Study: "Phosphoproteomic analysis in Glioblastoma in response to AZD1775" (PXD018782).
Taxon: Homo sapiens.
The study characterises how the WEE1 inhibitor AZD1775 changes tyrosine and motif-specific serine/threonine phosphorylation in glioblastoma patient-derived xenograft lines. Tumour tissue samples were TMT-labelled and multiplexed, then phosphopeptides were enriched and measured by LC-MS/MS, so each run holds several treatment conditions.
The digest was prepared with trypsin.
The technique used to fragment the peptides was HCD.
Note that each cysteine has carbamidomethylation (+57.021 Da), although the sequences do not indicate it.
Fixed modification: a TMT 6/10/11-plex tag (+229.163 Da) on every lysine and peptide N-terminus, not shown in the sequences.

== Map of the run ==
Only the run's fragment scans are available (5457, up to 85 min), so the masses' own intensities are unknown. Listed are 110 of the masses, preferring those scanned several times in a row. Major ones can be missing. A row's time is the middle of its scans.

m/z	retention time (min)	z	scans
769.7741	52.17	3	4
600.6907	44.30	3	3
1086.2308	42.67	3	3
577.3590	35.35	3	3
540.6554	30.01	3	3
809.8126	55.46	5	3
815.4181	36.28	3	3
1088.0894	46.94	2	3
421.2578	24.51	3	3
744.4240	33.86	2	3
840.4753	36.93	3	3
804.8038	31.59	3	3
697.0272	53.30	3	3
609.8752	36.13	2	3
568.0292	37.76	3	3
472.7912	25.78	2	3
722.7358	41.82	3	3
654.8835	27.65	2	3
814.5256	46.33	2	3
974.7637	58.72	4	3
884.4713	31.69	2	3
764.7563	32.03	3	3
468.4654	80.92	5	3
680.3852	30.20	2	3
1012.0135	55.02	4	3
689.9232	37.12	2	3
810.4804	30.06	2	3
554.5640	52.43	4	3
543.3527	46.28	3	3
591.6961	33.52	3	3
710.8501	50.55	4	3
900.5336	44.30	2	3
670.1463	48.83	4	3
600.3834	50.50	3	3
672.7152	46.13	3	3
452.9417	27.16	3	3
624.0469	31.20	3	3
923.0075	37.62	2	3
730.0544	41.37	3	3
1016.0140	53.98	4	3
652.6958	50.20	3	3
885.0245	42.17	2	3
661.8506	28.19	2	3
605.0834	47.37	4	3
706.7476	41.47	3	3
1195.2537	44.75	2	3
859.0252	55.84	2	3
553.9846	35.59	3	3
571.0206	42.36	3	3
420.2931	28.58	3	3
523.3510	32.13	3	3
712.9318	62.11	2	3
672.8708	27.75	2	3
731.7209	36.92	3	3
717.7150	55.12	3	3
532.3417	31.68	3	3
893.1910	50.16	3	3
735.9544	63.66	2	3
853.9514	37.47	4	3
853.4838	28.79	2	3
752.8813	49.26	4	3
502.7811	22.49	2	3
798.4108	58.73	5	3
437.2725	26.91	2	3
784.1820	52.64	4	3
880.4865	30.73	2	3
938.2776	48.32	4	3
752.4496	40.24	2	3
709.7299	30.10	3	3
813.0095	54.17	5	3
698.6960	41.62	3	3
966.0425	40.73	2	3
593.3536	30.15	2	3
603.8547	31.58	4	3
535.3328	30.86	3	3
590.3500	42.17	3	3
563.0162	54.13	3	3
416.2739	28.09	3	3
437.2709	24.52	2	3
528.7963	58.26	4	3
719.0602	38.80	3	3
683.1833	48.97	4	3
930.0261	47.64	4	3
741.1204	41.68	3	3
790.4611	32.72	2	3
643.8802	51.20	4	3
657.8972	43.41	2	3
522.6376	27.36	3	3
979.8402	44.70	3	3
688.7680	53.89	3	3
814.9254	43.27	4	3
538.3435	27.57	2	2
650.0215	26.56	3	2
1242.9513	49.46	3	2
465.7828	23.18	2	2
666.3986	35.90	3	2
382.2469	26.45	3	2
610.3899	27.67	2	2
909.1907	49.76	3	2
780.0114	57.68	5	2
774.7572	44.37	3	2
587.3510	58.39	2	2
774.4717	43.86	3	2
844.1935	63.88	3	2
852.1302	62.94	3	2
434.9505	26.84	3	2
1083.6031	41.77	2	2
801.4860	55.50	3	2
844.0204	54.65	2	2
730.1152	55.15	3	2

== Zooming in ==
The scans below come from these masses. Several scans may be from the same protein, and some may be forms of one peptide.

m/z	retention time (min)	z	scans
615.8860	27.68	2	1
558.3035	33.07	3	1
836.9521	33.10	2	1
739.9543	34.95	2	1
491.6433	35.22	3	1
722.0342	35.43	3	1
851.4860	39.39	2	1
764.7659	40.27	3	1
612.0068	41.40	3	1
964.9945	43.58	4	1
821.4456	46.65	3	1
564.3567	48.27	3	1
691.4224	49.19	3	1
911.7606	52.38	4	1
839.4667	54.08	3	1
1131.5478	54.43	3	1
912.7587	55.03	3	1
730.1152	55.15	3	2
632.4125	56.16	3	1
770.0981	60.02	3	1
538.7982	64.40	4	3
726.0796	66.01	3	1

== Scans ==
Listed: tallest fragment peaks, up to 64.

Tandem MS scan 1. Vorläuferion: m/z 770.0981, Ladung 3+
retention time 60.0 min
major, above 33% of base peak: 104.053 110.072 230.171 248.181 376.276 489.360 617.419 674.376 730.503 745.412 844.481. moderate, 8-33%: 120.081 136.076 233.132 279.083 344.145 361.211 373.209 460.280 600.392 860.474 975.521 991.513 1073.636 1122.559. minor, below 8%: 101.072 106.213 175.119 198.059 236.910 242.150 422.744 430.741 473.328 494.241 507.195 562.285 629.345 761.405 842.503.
Ion assignments: immonium Q (101.072), immonium M (104.053), tag ion (230.171), internal LQ (242.150), internal MM(ox) (279.083), internal LDD (344.145), b1 (361.211), y1 (376.276), b2 (460.280), y2 (489.360), internal MM(ox)LD (507.195), y3-NH3 (600.392), y3 (617.419), b4 (674.376), y4 (730.503), b5 (745.412), b6 (844.481), b7 (975.521), y7 (1073.636), b8 (1122.559)
Proposed sequence: MVVDAVMM(ox)LDDLLQLK
Confidence: good, 95%
Not ruled out: MVVDAVM(ox)MLDDLLQLK (speculative, 5%)
Source protein: T-complex protein 1 subunit eta (CCT7, Q99832)

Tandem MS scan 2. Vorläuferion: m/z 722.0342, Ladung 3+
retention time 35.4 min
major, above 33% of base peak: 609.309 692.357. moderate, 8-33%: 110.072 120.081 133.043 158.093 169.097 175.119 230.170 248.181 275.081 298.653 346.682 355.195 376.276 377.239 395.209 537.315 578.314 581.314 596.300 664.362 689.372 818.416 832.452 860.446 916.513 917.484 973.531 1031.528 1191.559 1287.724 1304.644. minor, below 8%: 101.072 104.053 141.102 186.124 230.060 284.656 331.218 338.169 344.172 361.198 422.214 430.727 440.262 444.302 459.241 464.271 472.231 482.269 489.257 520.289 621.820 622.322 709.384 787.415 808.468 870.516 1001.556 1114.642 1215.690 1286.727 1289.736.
Ion assignments: immonium Q (101.072), immonium F (120.081), immonium C(cam) (133.043), internal PA-CO (141.102), y1-NH3 (158.093), internal PA (169.097), y1 (175.119), tag ion (230.170), internal CN (275.081), y2-NH3 (344.172), y2 (361.198), b1 (377.239), b2 (464.271), y3-NH3 (472.231), y3 (489.257), b3 (578.314), a4 (664.362), y5 (689.372), b4 (692.357), y6 (818.416), a6 (832.452), b6 (860.446), y7 (917.484), b7 (973.531), y8 (1031.528), y9 (1191.559), y10 (1304.644)
Proposed sequence: FSNNPALCNVESIQWR
Confidence: firm, 99%
Source protein: Epidermal growth factor receptor (EGFR, P00533)
Likely also present: DNHLLGTFDLTGIPPAPR [z=3] - y4 (440.262), b2 (459.241), y5 (537.315), b3 (596.300), b4 (709.384), y8 (808.468)

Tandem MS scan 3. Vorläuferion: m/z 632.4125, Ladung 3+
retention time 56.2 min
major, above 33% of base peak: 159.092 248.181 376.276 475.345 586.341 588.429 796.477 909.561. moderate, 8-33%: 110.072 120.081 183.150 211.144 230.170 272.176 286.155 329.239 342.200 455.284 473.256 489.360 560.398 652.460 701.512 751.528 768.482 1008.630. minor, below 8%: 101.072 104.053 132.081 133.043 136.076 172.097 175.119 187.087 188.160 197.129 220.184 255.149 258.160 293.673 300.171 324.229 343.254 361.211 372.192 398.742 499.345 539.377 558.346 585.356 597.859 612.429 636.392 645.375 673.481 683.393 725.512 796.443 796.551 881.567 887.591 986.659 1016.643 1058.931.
Ion assignments: immonium W (159.092), internal LP-CO (183.150), internal LP (211.144), tag ion (230.170), internal VW-CO (258.160), internal WL-CO (272.176), internal VW (286.155), internal WL (300.171), internal LPL (324.229), y1 (376.276), b2 (473.256), y2 (475.345), a3 (558.346), b3 (586.341), y3 (588.429), b4 (683.393), y4 (701.512), a5 (768.482), b5 (796.477), a6 (881.567), y5 (887.591), b6 (909.561), y6 (986.659), b7 (1008.630)
Proposed sequence: ENLPLIVWLLVK
Confidence: firm, 99%
Source protein: Dolichol-phosphate mannosyltransferase subunit 1 (DPM1, O60762)

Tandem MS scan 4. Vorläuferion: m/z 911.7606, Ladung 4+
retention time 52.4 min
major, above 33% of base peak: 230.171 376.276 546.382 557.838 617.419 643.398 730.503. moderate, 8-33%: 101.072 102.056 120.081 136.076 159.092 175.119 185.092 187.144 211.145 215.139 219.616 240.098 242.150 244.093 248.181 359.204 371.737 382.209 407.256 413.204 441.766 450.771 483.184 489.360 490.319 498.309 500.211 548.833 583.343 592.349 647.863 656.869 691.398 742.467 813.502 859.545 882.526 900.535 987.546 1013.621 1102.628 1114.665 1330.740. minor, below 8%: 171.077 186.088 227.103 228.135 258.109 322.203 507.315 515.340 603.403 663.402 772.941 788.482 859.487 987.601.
Ion assignments: immonium Q (101.072), immonium E (102.056), internal NA (186.088), internal LT-CO (187.144), internal LT (215.139), internal QV (228.135), tag ion (230.171), internal QE-H2O (240.098), internal IQ (242.150), internal QD (244.093), internal QE (258.109), y1 (376.276), y2 (489.360), internal QQQD (500.211), b3 (515.340), y3 (546.382), y4 (617.419), b4 (643.398), y5 (730.503), b5 (742.467), b6 (813.502), y6 (859.545), b7-H2O (882.526), b7 (900.535), y7 (987.601), b8 (1013.621), y8 (1102.628), b9 (1114.665), b11 (1330.740)
Proposed sequence: LTAQVASLTSELTTLNATIQQQDQELAGLK
Confidence: firm, 99%
Source protein: Nuclear mitotic apparatus protein 1 (NUMA1, Q14980)
Likely also present: FQSVPAQPGQTSPLLQYFGILLDQGQLNK [z=4] - y2 (490.319), y3 (603.403), b4 (691.398), y5 (788.482), b6 (859.487), b7 (987.546)

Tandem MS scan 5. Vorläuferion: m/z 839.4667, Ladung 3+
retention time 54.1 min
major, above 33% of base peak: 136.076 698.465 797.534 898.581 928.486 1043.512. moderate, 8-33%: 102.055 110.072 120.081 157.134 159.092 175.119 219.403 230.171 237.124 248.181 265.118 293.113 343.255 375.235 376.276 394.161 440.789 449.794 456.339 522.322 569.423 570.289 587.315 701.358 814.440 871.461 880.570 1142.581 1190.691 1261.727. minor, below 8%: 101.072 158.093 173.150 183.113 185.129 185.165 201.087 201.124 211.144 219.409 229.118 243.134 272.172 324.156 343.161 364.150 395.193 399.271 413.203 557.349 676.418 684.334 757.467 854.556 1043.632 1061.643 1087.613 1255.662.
Ion assignments: immonium E (102.055), immonium Y (136.076), internal AI-CO (157.134), y1-NH3 (158.093), y1 (175.119), internal VT-H2O (183.113), internal AI (185.129), internal EA (201.087), internal VT (201.124), internal EV (229.118), tag ion (230.171), y4-NH3 2+ (237.124), internal LE (243.134), internal TY (265.118), internal YE (293.113), internal DGGI (343.161), b1 (343.255), internal YEA (364.150), y3 (375.235), internal TYE (394.161), internal PDSL (413.203), b2 (456.339), b3 (569.423), y5-NH3 (570.289), y5 (587.315), y6-NH3 (684.334), b4 (698.465), y6 (701.358), b5 (797.534), y7 (814.440), y8 (871.461), b6-H2O (880.570), b6 (898.581), y9 (928.486), y10 (1043.512), b7-H2O (1043.632), b7 (1061.643), y11 (1142.581), b8 (1190.691), y12 (1255.662), b9 (1261.727)
Proposed sequence: LLLEVTYEAIVDGGINPDSLR
Confidence: firm, 99%
Source protein: Fatty acid synthase (FASN, P49327)

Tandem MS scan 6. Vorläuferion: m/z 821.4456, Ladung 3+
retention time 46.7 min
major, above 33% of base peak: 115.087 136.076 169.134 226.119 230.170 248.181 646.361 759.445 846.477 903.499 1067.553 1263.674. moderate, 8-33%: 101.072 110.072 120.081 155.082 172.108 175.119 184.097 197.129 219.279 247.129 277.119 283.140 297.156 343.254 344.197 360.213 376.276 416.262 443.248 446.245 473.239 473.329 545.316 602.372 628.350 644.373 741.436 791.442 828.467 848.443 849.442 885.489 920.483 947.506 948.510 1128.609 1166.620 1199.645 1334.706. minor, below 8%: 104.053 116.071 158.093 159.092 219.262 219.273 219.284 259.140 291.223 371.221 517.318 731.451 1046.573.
Ion assignments: immonium Q (101.072), immonium F (120.081), internal GP (155.082), y1-NH3 (158.093), internal PV-CO (169.134), y1 (175.119), internal PV (197.129), internal PQ (226.119), tag ion (230.170), internal FE (277.119), internal GPQ (283.140), internal PQA (297.156), internal PVF (344.197), y3 (416.262), b2 (446.245), internal PVFE (473.239), a3 (517.318), b3 (545.316), b4-H2O (628.350), y5 (644.373), b4 (646.361), a5 (731.451), b5-H2O (741.436), b5 (759.445), y6 (791.442), b6-H2O (828.467), b6 (846.477), b7-H2O (885.489), b7 (903.499), y7 (920.483), y8 (1067.553), b9 (1128.609), y9 (1166.620), b10 (1199.645), y10 (1263.674), y11 (1334.706)
Proposed sequence: DTVTISGPQAPVFEFVEQLR
Confidence: firm, 99%
Source protein: Fatty acid synthase (FASN, P49327)

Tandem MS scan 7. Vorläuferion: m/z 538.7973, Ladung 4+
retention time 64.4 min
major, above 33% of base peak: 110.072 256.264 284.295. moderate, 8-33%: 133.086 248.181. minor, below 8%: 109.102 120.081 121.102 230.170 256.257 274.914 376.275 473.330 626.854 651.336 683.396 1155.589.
Ion assignments: nothing assigned
Proposed sequence: unassigned

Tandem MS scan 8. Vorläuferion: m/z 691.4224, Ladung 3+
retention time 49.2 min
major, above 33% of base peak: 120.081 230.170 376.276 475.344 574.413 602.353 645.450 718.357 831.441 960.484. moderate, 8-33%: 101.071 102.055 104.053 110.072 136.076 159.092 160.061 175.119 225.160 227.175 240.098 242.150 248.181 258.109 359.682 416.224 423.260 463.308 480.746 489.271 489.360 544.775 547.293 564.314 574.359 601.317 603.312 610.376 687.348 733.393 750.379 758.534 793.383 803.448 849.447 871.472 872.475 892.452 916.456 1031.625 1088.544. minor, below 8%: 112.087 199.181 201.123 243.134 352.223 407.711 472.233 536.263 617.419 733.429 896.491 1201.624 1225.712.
Ion assignments: immonium Q (101.071), immonium E (102.055), tag ion (230.170), y1 (376.276), y2 (475.344), b3 (547.293), y3 (574.413), y4 (645.450), b5 (718.357), y5 (758.534), a6 (803.448), b6 (831.441), b7 (960.484), b8 (1088.544), b9 (1201.624)
Proposed sequence: ETSGNLEQLLLAVVK
Confidence: firm, 99%
Source protein: Annexin A5 (ANXA5, P08758)

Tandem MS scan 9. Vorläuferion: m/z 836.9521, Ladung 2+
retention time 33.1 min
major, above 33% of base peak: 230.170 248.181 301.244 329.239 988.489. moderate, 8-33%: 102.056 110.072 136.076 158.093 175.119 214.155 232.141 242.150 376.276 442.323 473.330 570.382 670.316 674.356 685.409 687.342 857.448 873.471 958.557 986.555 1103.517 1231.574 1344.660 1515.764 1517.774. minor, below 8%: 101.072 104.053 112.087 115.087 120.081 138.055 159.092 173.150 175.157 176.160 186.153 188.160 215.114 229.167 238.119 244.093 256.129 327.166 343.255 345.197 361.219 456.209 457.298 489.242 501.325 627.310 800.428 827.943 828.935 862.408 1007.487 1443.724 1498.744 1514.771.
Ion assignments: immonium Q (101.072), immonium E (102.056), immonium M (104.053), immonium R-NH3 (112.087), y1-NH3 (158.093), y1 (175.119), internal LQ-CO (214.155), y2-NH3 (215.114), tag ion (230.170), y2 (232.141), internal PTG-H2O (238.119), internal LQ (242.150), internal QD (244.093), internal PTG (256.129), a1 (301.244), internal PTGA (327.166), b1 (329.239), b2 (442.323), internal PTGAE (456.209), y5 (489.242), b3 (570.382), y7-NH3 (670.316), b4 (685.409), y7 (687.342), y8 (800.428), parent-H2O 2+ (827.943), y9 (857.448), b6 (873.471), a7 (958.557), b7 (986.555), y10 (988.489), y11 (1103.517), y12 (1231.574), y13 (1344.660)
Proposed sequence: VLQDMGLPTGAEGR
Confidence: firm, 99%
Source protein: Interleukin enhancer-binding factor 3 (ILF3, Q12906)

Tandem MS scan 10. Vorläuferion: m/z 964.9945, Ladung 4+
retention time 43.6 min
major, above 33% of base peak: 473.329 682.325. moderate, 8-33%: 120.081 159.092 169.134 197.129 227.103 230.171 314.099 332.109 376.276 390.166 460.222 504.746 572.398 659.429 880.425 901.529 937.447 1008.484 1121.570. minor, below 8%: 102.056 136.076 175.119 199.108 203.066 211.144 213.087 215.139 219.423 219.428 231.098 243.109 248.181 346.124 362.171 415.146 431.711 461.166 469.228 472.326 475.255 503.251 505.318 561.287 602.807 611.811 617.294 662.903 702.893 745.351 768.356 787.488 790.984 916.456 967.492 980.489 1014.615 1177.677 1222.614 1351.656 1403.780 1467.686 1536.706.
Ion assignments: immonium E (102.056), immonium F (120.081), immonium Y (136.076), internal PV-CO (169.134), internal PV (197.129), internal PT (199.108), internal SD (203.066), internal LP (211.144), internal DP (213.087), internal LT (215.139), internal PE (227.103), tag ion (230.171), internal TE (231.098), internal NQ (243.109), internal EDS-H2O (314.099), internal EDS (332.109), internal TED (346.124), y1 (376.276), internal PEY (390.166), y2 (473.329), internal PEYI (503.251), y3 (572.398), internal PEYIN (617.294), y4 (659.429), b4 (682.325), internal PEYINQ (745.351), y5 (787.488), b6 (880.425), y6 (901.529), b7 (937.447), a8 (980.489), b8 (1008.484), y7 (1014.615), b9 (1121.570), y8 (1177.677), b10 (1222.614), b11 (1351.656), y10 (1403.780)
Proposed sequence: YSSDPTGALTEDSIDDTFLPVPEYINQSVPK
Confidence: firm, 99%
Source protein: Epidermal growth factor receptor (EGFR, P00533)

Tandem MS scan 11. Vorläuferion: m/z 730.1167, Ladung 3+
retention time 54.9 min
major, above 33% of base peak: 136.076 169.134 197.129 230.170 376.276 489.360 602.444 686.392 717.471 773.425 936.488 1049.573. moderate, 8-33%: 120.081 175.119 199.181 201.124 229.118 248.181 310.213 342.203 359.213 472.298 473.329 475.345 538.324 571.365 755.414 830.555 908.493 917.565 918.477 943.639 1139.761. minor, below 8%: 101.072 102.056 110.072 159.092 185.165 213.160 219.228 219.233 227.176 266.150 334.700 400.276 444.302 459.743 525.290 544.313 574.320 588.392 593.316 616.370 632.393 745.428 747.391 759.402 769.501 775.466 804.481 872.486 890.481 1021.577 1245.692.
Ion assignments: immonium E (102.056), immonium Y (136.076), internal PV-CO (169.134), internal IV-CO (185.165), internal PV (197.129), internal IL-CO (199.181), internal LD-CO (201.124), internal IV (213.160), internal IL (227.176), internal LD (229.118), tag ion (230.170), internal LPV (310.213), internal ILD (342.203), b1 (359.213), y1 (376.276), a2 (444.302), b2 (472.298), y2 (489.360), internal PVILD (538.324), b3 (571.365), y3 (602.444), b4 (686.392), y4 (717.471), a5 (745.428), b5-H2O (755.414), b5 (773.425), y5 (830.555), a6 (908.493), b6-H2O (918.477), b6 (936.488), y6 (943.639), a7 (1021.577), b7 (1049.573), y8 (1139.761), b9 (1245.692)
Proposed sequence: EIVDSYLPVILDIIK
Confidence: firm, 99%
Source protein: Prosaposin (PSAP, P07602)

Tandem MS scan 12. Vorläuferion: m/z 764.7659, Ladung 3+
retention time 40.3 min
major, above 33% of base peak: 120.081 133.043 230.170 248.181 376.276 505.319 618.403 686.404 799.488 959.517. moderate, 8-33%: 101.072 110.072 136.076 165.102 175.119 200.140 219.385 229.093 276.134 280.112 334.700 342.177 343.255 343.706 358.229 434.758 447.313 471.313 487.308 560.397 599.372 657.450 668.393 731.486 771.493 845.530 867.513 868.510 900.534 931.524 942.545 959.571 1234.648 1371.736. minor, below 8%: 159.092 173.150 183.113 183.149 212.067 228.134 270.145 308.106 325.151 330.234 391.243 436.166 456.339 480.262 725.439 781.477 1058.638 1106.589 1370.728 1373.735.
Ion assignments: immonium Q (101.072), immonium F (120.081), immonium C(cam) (133.043), internal QV-CO (200.140), internal QV (228.134), internal NN (229.093), tag ion (230.170), internal FQ (276.134), internal CF-CO (280.112), internal CF (308.106), a1 (330.234), internal QVN (342.177), b1 (358.229), y1 (376.276), internal CFQ (436.166), b2 (471.313), y2-H2O (487.308), y2 (505.319), b3 (599.372), y3 (618.403), b4-H2O (668.393), b4 (686.404), y4 (731.486), a5 (771.493), b5-H2O (781.477), b5 (799.488), y5 (845.530), a6 (931.524), y6-NH3 (942.545), b6 (959.517), y6 (959.571), y7 (1058.638), b7 (1106.589), b8 (1234.648)
Proposed sequence: QIQSLCFQVNNLLEK
Confidence: firm, 99%
Source protein: COP9 signalosome complex subunit 4 (COPS4, Q9BT78)

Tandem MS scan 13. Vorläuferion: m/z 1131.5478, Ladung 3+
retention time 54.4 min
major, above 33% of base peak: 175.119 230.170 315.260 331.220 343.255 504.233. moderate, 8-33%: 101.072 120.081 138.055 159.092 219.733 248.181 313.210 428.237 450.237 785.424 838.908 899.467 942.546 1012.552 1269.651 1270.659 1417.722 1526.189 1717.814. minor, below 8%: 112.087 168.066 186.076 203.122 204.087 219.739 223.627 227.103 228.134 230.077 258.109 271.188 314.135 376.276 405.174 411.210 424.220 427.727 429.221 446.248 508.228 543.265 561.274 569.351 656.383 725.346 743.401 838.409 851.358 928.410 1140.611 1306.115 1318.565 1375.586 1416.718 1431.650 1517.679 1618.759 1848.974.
Ion assignments: immonium Q (101.072), immonium R-NH3 (112.087), immonium F (120.081), immonium W (159.092), y1 (175.119), y3 2+ (223.627), internal PE (227.103), internal NL (228.134), internal DN (230.077), tag ion (230.170), internal QE (258.109), y2-H2O (313.210), internal PES (314.135), a1 (315.260), y2 (331.220), b1 (343.255), internal QEF (405.174), y3-H2O (428.237), y3-NH3 (429.221), y3 (446.248), y8 2+ (504.233), y4-H2O (543.265), y4 (561.274), b3 (569.351), b4 (656.383), b5 (785.424), y15 2+ (838.409), y15 2+ iso1 (838.908), b6 (899.467), b7 (1012.552), b8 (1140.611), b9 (1269.651), b9 iso1 (1270.659), y12-NH3 (1318.565), b10 (1416.718), y13-NH3 (1431.650)
Proposed sequence: LPESENLQEFWDNLIGGVDMVTDDDRR
Confidence: firm, 99%
Source protein: Fatty acid synthase (FASN, P49327)

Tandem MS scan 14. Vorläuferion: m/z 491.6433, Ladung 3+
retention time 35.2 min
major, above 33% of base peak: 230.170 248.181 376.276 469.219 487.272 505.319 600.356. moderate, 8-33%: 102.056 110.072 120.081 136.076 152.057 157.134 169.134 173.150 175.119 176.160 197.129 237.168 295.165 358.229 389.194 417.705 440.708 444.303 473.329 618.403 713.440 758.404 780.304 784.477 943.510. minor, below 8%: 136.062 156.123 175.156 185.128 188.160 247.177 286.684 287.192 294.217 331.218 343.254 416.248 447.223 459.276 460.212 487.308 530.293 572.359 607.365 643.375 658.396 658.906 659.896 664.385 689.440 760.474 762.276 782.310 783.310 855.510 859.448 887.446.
Ion assignments: immonium E (102.056), tag ion (230.170), b1 (358.229), y1 (376.276), a2 (459.276), b2 (487.272), y2-H2O (487.308), y2 (505.319), a3 (572.359), b3 (600.356), y3 (618.403), y4 (689.440), b4 (713.440), y5 (760.474), b5 (784.477), b6 (855.510)
Proposed sequence: QEILAALEK
Confidence: firm, 99%
Source protein: Prosaposin (PSAP, P07602)

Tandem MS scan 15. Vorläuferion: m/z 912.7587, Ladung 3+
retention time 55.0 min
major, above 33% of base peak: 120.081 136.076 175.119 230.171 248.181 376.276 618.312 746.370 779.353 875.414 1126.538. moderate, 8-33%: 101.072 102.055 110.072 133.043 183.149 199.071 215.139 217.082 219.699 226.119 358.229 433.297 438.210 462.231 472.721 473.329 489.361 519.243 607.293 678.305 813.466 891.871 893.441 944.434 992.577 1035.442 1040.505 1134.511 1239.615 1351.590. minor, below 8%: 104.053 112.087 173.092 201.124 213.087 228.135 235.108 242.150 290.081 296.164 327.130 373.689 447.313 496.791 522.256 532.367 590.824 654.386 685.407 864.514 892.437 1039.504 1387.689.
Ion assignments: immonium Q (101.072), immonium E (102.055), immonium R-NH3 (112.087), immonium F (120.081), immonium C(cam) (133.043), y1 (175.119), tag ion (230.171), y8-NH3 2+ (438.210), y4 (462.231), b2 (519.243), b3 (618.312), y6 (678.305), b4 (746.370), y7 (779.353), b5 (875.414), y8 (892.437), b6 (1035.442), y9 (1039.504), y10 (1126.538), b7 (1134.511), y11 (1239.615)
Proposed sequence: ECVQECVSEFISFITSEASER
Confidence: firm, 99%
Source protein: Nuclear transcription factor Y subunit beta (NFYB, P25208)

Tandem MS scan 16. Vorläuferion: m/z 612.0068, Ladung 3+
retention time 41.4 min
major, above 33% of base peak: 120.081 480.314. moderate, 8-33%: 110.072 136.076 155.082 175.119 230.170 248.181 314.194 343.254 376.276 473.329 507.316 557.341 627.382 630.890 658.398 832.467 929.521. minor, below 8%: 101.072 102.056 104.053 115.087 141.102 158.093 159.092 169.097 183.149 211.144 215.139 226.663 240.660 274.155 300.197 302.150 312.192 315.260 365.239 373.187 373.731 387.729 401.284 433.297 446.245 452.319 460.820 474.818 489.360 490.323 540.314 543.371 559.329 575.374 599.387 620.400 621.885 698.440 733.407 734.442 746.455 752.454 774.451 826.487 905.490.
Ion assignments: immonium M (104.053), immonium H (110.072), immonium F (120.081), internal AP-CO (141.102), internal PG (155.082), y1-NH3 (158.093), internal AP (169.097), y1 (175.119), internal PL-CO (183.149), internal PL (211.144), internal LT (215.139), tag ion (230.170), b2 2+ (240.660), internal PGF (302.150), internal PLT (312.192), b3 2+ (314.194), a1 (315.260), b1 (343.254), internal PGFA (373.187), b4 2+ (387.729), a2 (452.319), b2 (480.314), y5-NH3 (540.314), y5 (557.341), a3 (599.387), b3 (627.382), a4 (746.455), b4 (774.451), y8 (832.467), b5 (905.490), y9 (929.521)
Proposed sequence: LHFFMPGFAPLTAR
Confidence: firm, 99%
Source protein: Tubulin beta-3 chain (TUBB3, Q13509)

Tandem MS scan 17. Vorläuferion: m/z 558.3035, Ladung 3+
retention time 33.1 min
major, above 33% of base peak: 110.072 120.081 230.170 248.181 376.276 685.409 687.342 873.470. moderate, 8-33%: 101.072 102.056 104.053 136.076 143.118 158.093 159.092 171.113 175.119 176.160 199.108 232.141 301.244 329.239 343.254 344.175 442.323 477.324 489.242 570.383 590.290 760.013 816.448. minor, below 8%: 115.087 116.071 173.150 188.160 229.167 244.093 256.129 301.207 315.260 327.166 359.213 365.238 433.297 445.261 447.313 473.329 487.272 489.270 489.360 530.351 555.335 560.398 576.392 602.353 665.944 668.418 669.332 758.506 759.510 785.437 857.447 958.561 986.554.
Same neutral mass as scan 9, in a different charge state and at about the same time. Shared peaks include that scan's b4, b6, b7, y1, y2, y5, y7 and y9.
Ion assignments: immonium Q (101.072), immonium E (102.056), immonium M (104.053), internal GL-CO (143.118), y1-NH3 (158.093), internal GL (171.113), y1 (175.119), internal PT (199.108), tag ion (230.170), y2 (232.141), internal QD (244.093), internal PTG (256.129), a1 (301.244), internal PTGA (327.166), b1 (329.239), y7 2+ (344.175), b2 (442.323), y5 (489.242), b3 (570.383), y6 (590.290), y7-H2O (669.332), b4 (685.409), y7 (687.342), b5 (816.448), y9 (857.447), b6 (873.470), a7 (958.561), b7 (986.554)
Proposed sequence: VLQDMGLPTGAEGR
Confidence: firm, 99%
Source protein: Interleukin enhancer-binding factor 3 (ILF3, Q12906)

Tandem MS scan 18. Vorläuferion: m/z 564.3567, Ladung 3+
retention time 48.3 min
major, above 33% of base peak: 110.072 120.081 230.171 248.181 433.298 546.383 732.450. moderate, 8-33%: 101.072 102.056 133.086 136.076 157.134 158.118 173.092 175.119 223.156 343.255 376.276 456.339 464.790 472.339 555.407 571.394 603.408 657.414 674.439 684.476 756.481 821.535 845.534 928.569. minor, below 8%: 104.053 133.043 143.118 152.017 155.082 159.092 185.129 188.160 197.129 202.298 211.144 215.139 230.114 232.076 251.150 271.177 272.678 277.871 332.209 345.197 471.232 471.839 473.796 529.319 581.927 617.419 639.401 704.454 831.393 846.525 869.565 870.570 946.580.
Ion assignments: immonium E (102.056), immonium F (120.081), internal TA-H2O (155.082), internal AL-CO (157.134), internal TA (173.092), internal AL (185.129), internal IT-H2O (197.129), internal IT (215.139), internal TAG (230.114), tag ion (230.171), b1 (343.255), y1 (376.276), y2 (433.298), b2 (456.339), y3 (546.383), b3 (603.408), y4 (617.419), y5-NH3 (657.414), y5 (674.439), a4 (704.454), b4 (732.450), b5 (845.534), y7 (846.525), b6-H2O (928.569), b6 (946.580)
Proposed sequence: ILFEITAGALGK
Confidence: firm, 99%
Source protein: Charged multivesicular body protein 3 (CHMP3, Q9Y3E7)
Likely also present: ILGGSVLHLVLALR [z=3] - y1 (175.119), y5 (571.394), y6 (684.476), b6 (756.481), y7 (821.535), b7 (869.565)

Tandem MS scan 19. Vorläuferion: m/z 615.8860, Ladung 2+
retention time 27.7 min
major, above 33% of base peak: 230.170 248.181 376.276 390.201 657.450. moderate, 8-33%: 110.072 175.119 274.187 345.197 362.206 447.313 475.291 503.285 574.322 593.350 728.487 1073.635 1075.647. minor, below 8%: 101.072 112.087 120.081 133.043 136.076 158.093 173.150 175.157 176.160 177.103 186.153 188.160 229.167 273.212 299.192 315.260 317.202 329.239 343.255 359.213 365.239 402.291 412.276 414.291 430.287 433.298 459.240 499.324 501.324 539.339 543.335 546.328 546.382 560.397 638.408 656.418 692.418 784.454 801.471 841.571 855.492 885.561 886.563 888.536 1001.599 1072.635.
Ion assignments: tag ion (230.170), b1 (317.202), y1 (376.276), y2-NH3 (430.287), y2 (447.313), a3 (546.328), y3 (560.397), b3 (574.322), y4 (657.450), b5 (784.454), b6 (855.492)
Proposed sequence: SAWPLAK
Confidence: tentative, 45%
Not ruled out: SWAPLAK (speculative, 15%)
Source protein: Cyclic nucleotide-gated channel alpha-3 (CNGA3, Q16281), if the peptide is right

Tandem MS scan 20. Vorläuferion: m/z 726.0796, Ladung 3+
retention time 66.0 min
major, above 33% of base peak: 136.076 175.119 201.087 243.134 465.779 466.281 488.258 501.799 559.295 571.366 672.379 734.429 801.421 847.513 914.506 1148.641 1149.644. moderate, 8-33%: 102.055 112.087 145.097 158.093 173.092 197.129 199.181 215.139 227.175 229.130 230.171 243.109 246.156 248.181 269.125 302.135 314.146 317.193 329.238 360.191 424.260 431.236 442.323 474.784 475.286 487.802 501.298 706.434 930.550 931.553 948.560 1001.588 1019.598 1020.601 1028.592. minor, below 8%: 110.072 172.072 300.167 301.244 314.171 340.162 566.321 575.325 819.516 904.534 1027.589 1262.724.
Ion assignments: nothing assigned
Proposed sequence: unidentified

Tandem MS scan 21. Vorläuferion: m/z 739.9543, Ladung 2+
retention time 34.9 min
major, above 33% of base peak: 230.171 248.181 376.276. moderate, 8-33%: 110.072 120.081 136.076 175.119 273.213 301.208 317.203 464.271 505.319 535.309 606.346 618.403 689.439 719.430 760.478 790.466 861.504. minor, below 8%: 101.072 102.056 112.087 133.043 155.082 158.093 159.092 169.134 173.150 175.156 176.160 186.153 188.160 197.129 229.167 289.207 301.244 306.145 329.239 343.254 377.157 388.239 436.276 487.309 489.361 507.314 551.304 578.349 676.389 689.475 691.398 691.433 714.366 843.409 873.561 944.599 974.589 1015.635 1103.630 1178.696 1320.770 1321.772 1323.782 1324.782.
Ion assignments: immonium E (102.056), immonium Y (136.076), tag ion (230.171), a1 (273.213), b1 (301.208), internal YAA (306.145), y1 (376.276), a2 (436.276), b2 (464.271), y2-H2O (487.309), y2 (505.319), a3 (507.314), b3 (535.309), a4 (578.349), b4 (606.346), y3 (618.403), y4 (689.439), a5 (691.433), b5 (719.430), y5 (760.478), b6 (790.466), b7 (861.504), y6 (873.561), y7 (944.599), b8 (974.589), y8 (1015.635), b9 (1103.630), y9 (1178.696)
Proposed sequence: AYAALAALEK
Confidence: firm, 99%
Source protein: Interleukin enhancer-binding factor 3 (ILF3, Q12906)

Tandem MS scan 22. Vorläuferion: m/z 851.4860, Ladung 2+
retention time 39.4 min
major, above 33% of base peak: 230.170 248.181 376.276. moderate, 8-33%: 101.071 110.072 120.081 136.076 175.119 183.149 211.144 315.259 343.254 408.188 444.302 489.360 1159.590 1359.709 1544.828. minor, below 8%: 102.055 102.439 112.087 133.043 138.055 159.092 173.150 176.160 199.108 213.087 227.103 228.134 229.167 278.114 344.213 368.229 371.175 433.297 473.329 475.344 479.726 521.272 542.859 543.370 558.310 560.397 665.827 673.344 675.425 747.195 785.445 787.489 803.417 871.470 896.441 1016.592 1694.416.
Ion assignments: immonium Q (101.071), immonium E (102.055), immonium R-NH3 (112.087), immonium F (120.081), immonium C(cam) (133.043), y1 (175.119), tag ion (230.170), a1 (315.259), b1 (343.254), y3-NH3 (368.229), internal CPI (371.175), b2 (444.302), b3 (543.370), y5 (673.344), b5 (787.489), y9 (1159.590), y11 (1359.709)
Proposed sequence: ITVPFLEQCPIR
Confidence: fair, 75%
Source protein: Prolyl endopeptidase (PREP, P48147), if the peptide is right

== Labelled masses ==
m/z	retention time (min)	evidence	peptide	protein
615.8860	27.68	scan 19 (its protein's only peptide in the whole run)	SAWPLAK (only a guess)	CNGA3, if the peptide is right (rests on one peptide)
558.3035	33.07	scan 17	VLQDMGLPTGAEGR	ILF3
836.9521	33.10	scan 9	VLQDMGLPTGAEGR	ILF3
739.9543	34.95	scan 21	AYAALAALEK	ILF3
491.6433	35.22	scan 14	QEILAALEK	PSAP
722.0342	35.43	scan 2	FSNNPALCNVESIQWR	EGFR
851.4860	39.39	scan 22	ITVPFLEQCPIR (uncertain)	PREP, if the peptide is right
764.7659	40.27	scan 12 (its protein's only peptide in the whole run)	QIQSLCFQVNNLLEK	COPS4 (rests on one peptide)
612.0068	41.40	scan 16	LHFFMPGFAPLTAR	TUBB3
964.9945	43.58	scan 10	YSSDPTGALTEDSIDDTFLPVPEYINQSVPK	EGFR
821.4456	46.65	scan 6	DTVTISGPQAPVFEFVEQLR	FASN
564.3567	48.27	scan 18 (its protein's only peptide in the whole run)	ILFEITAGALGK	CHMP3 (rests on one peptide)
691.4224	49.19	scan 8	ETSGNLEQLLLAVVK	ANXA5
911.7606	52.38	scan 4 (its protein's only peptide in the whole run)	LTAQVASLTSELTTLNATIQQQDQELAGLK	NUMA1 (rests on one peptide)
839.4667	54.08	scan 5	LLLEVTYEAIVDGGINPDSLR	FASN
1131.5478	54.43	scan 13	LPESENLQEFWDNLIGGVDMVTDDDRR	FASN
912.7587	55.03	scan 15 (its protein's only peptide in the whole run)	ECVQECVSEFISFITSEASER	NFYB (rests on one peptide)
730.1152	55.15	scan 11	EIVDSYLPVILDIIK	PSAP
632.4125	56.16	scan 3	ENLPLIVWLLVK	DPM1
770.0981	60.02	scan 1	MVVDAVMM(ox)LDDLLQLK (site uncertain)	CCT7
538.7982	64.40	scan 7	unassigned	-
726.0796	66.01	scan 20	unassigned	-

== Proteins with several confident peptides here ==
- Scans 2 and 10: 2 peptides of Epidermal growth factor receptor (EGFR, P00533). These scans cover residues 150-165 and 1069-1099 of its 1210 residues.
- Scans 5, 6 and 13: 3 peptides of Fatty acid synthase (FASN, P49327). These scans cover residues 13-39, 81-101 and 647-666 of its 2511 residues.
- Scans 9, 17 and 21: 2 peptides of Interleukin enhancer-binding factor 3 (ILF3, Q12906). These scans cover residues 461-474 and 578-587 of its 894 residues.
- Scans 11 and 14: 2 peptides of Prosaposin (PSAP, P07602). These scans cover residues 108-122 and 430-438 of its 524 residues.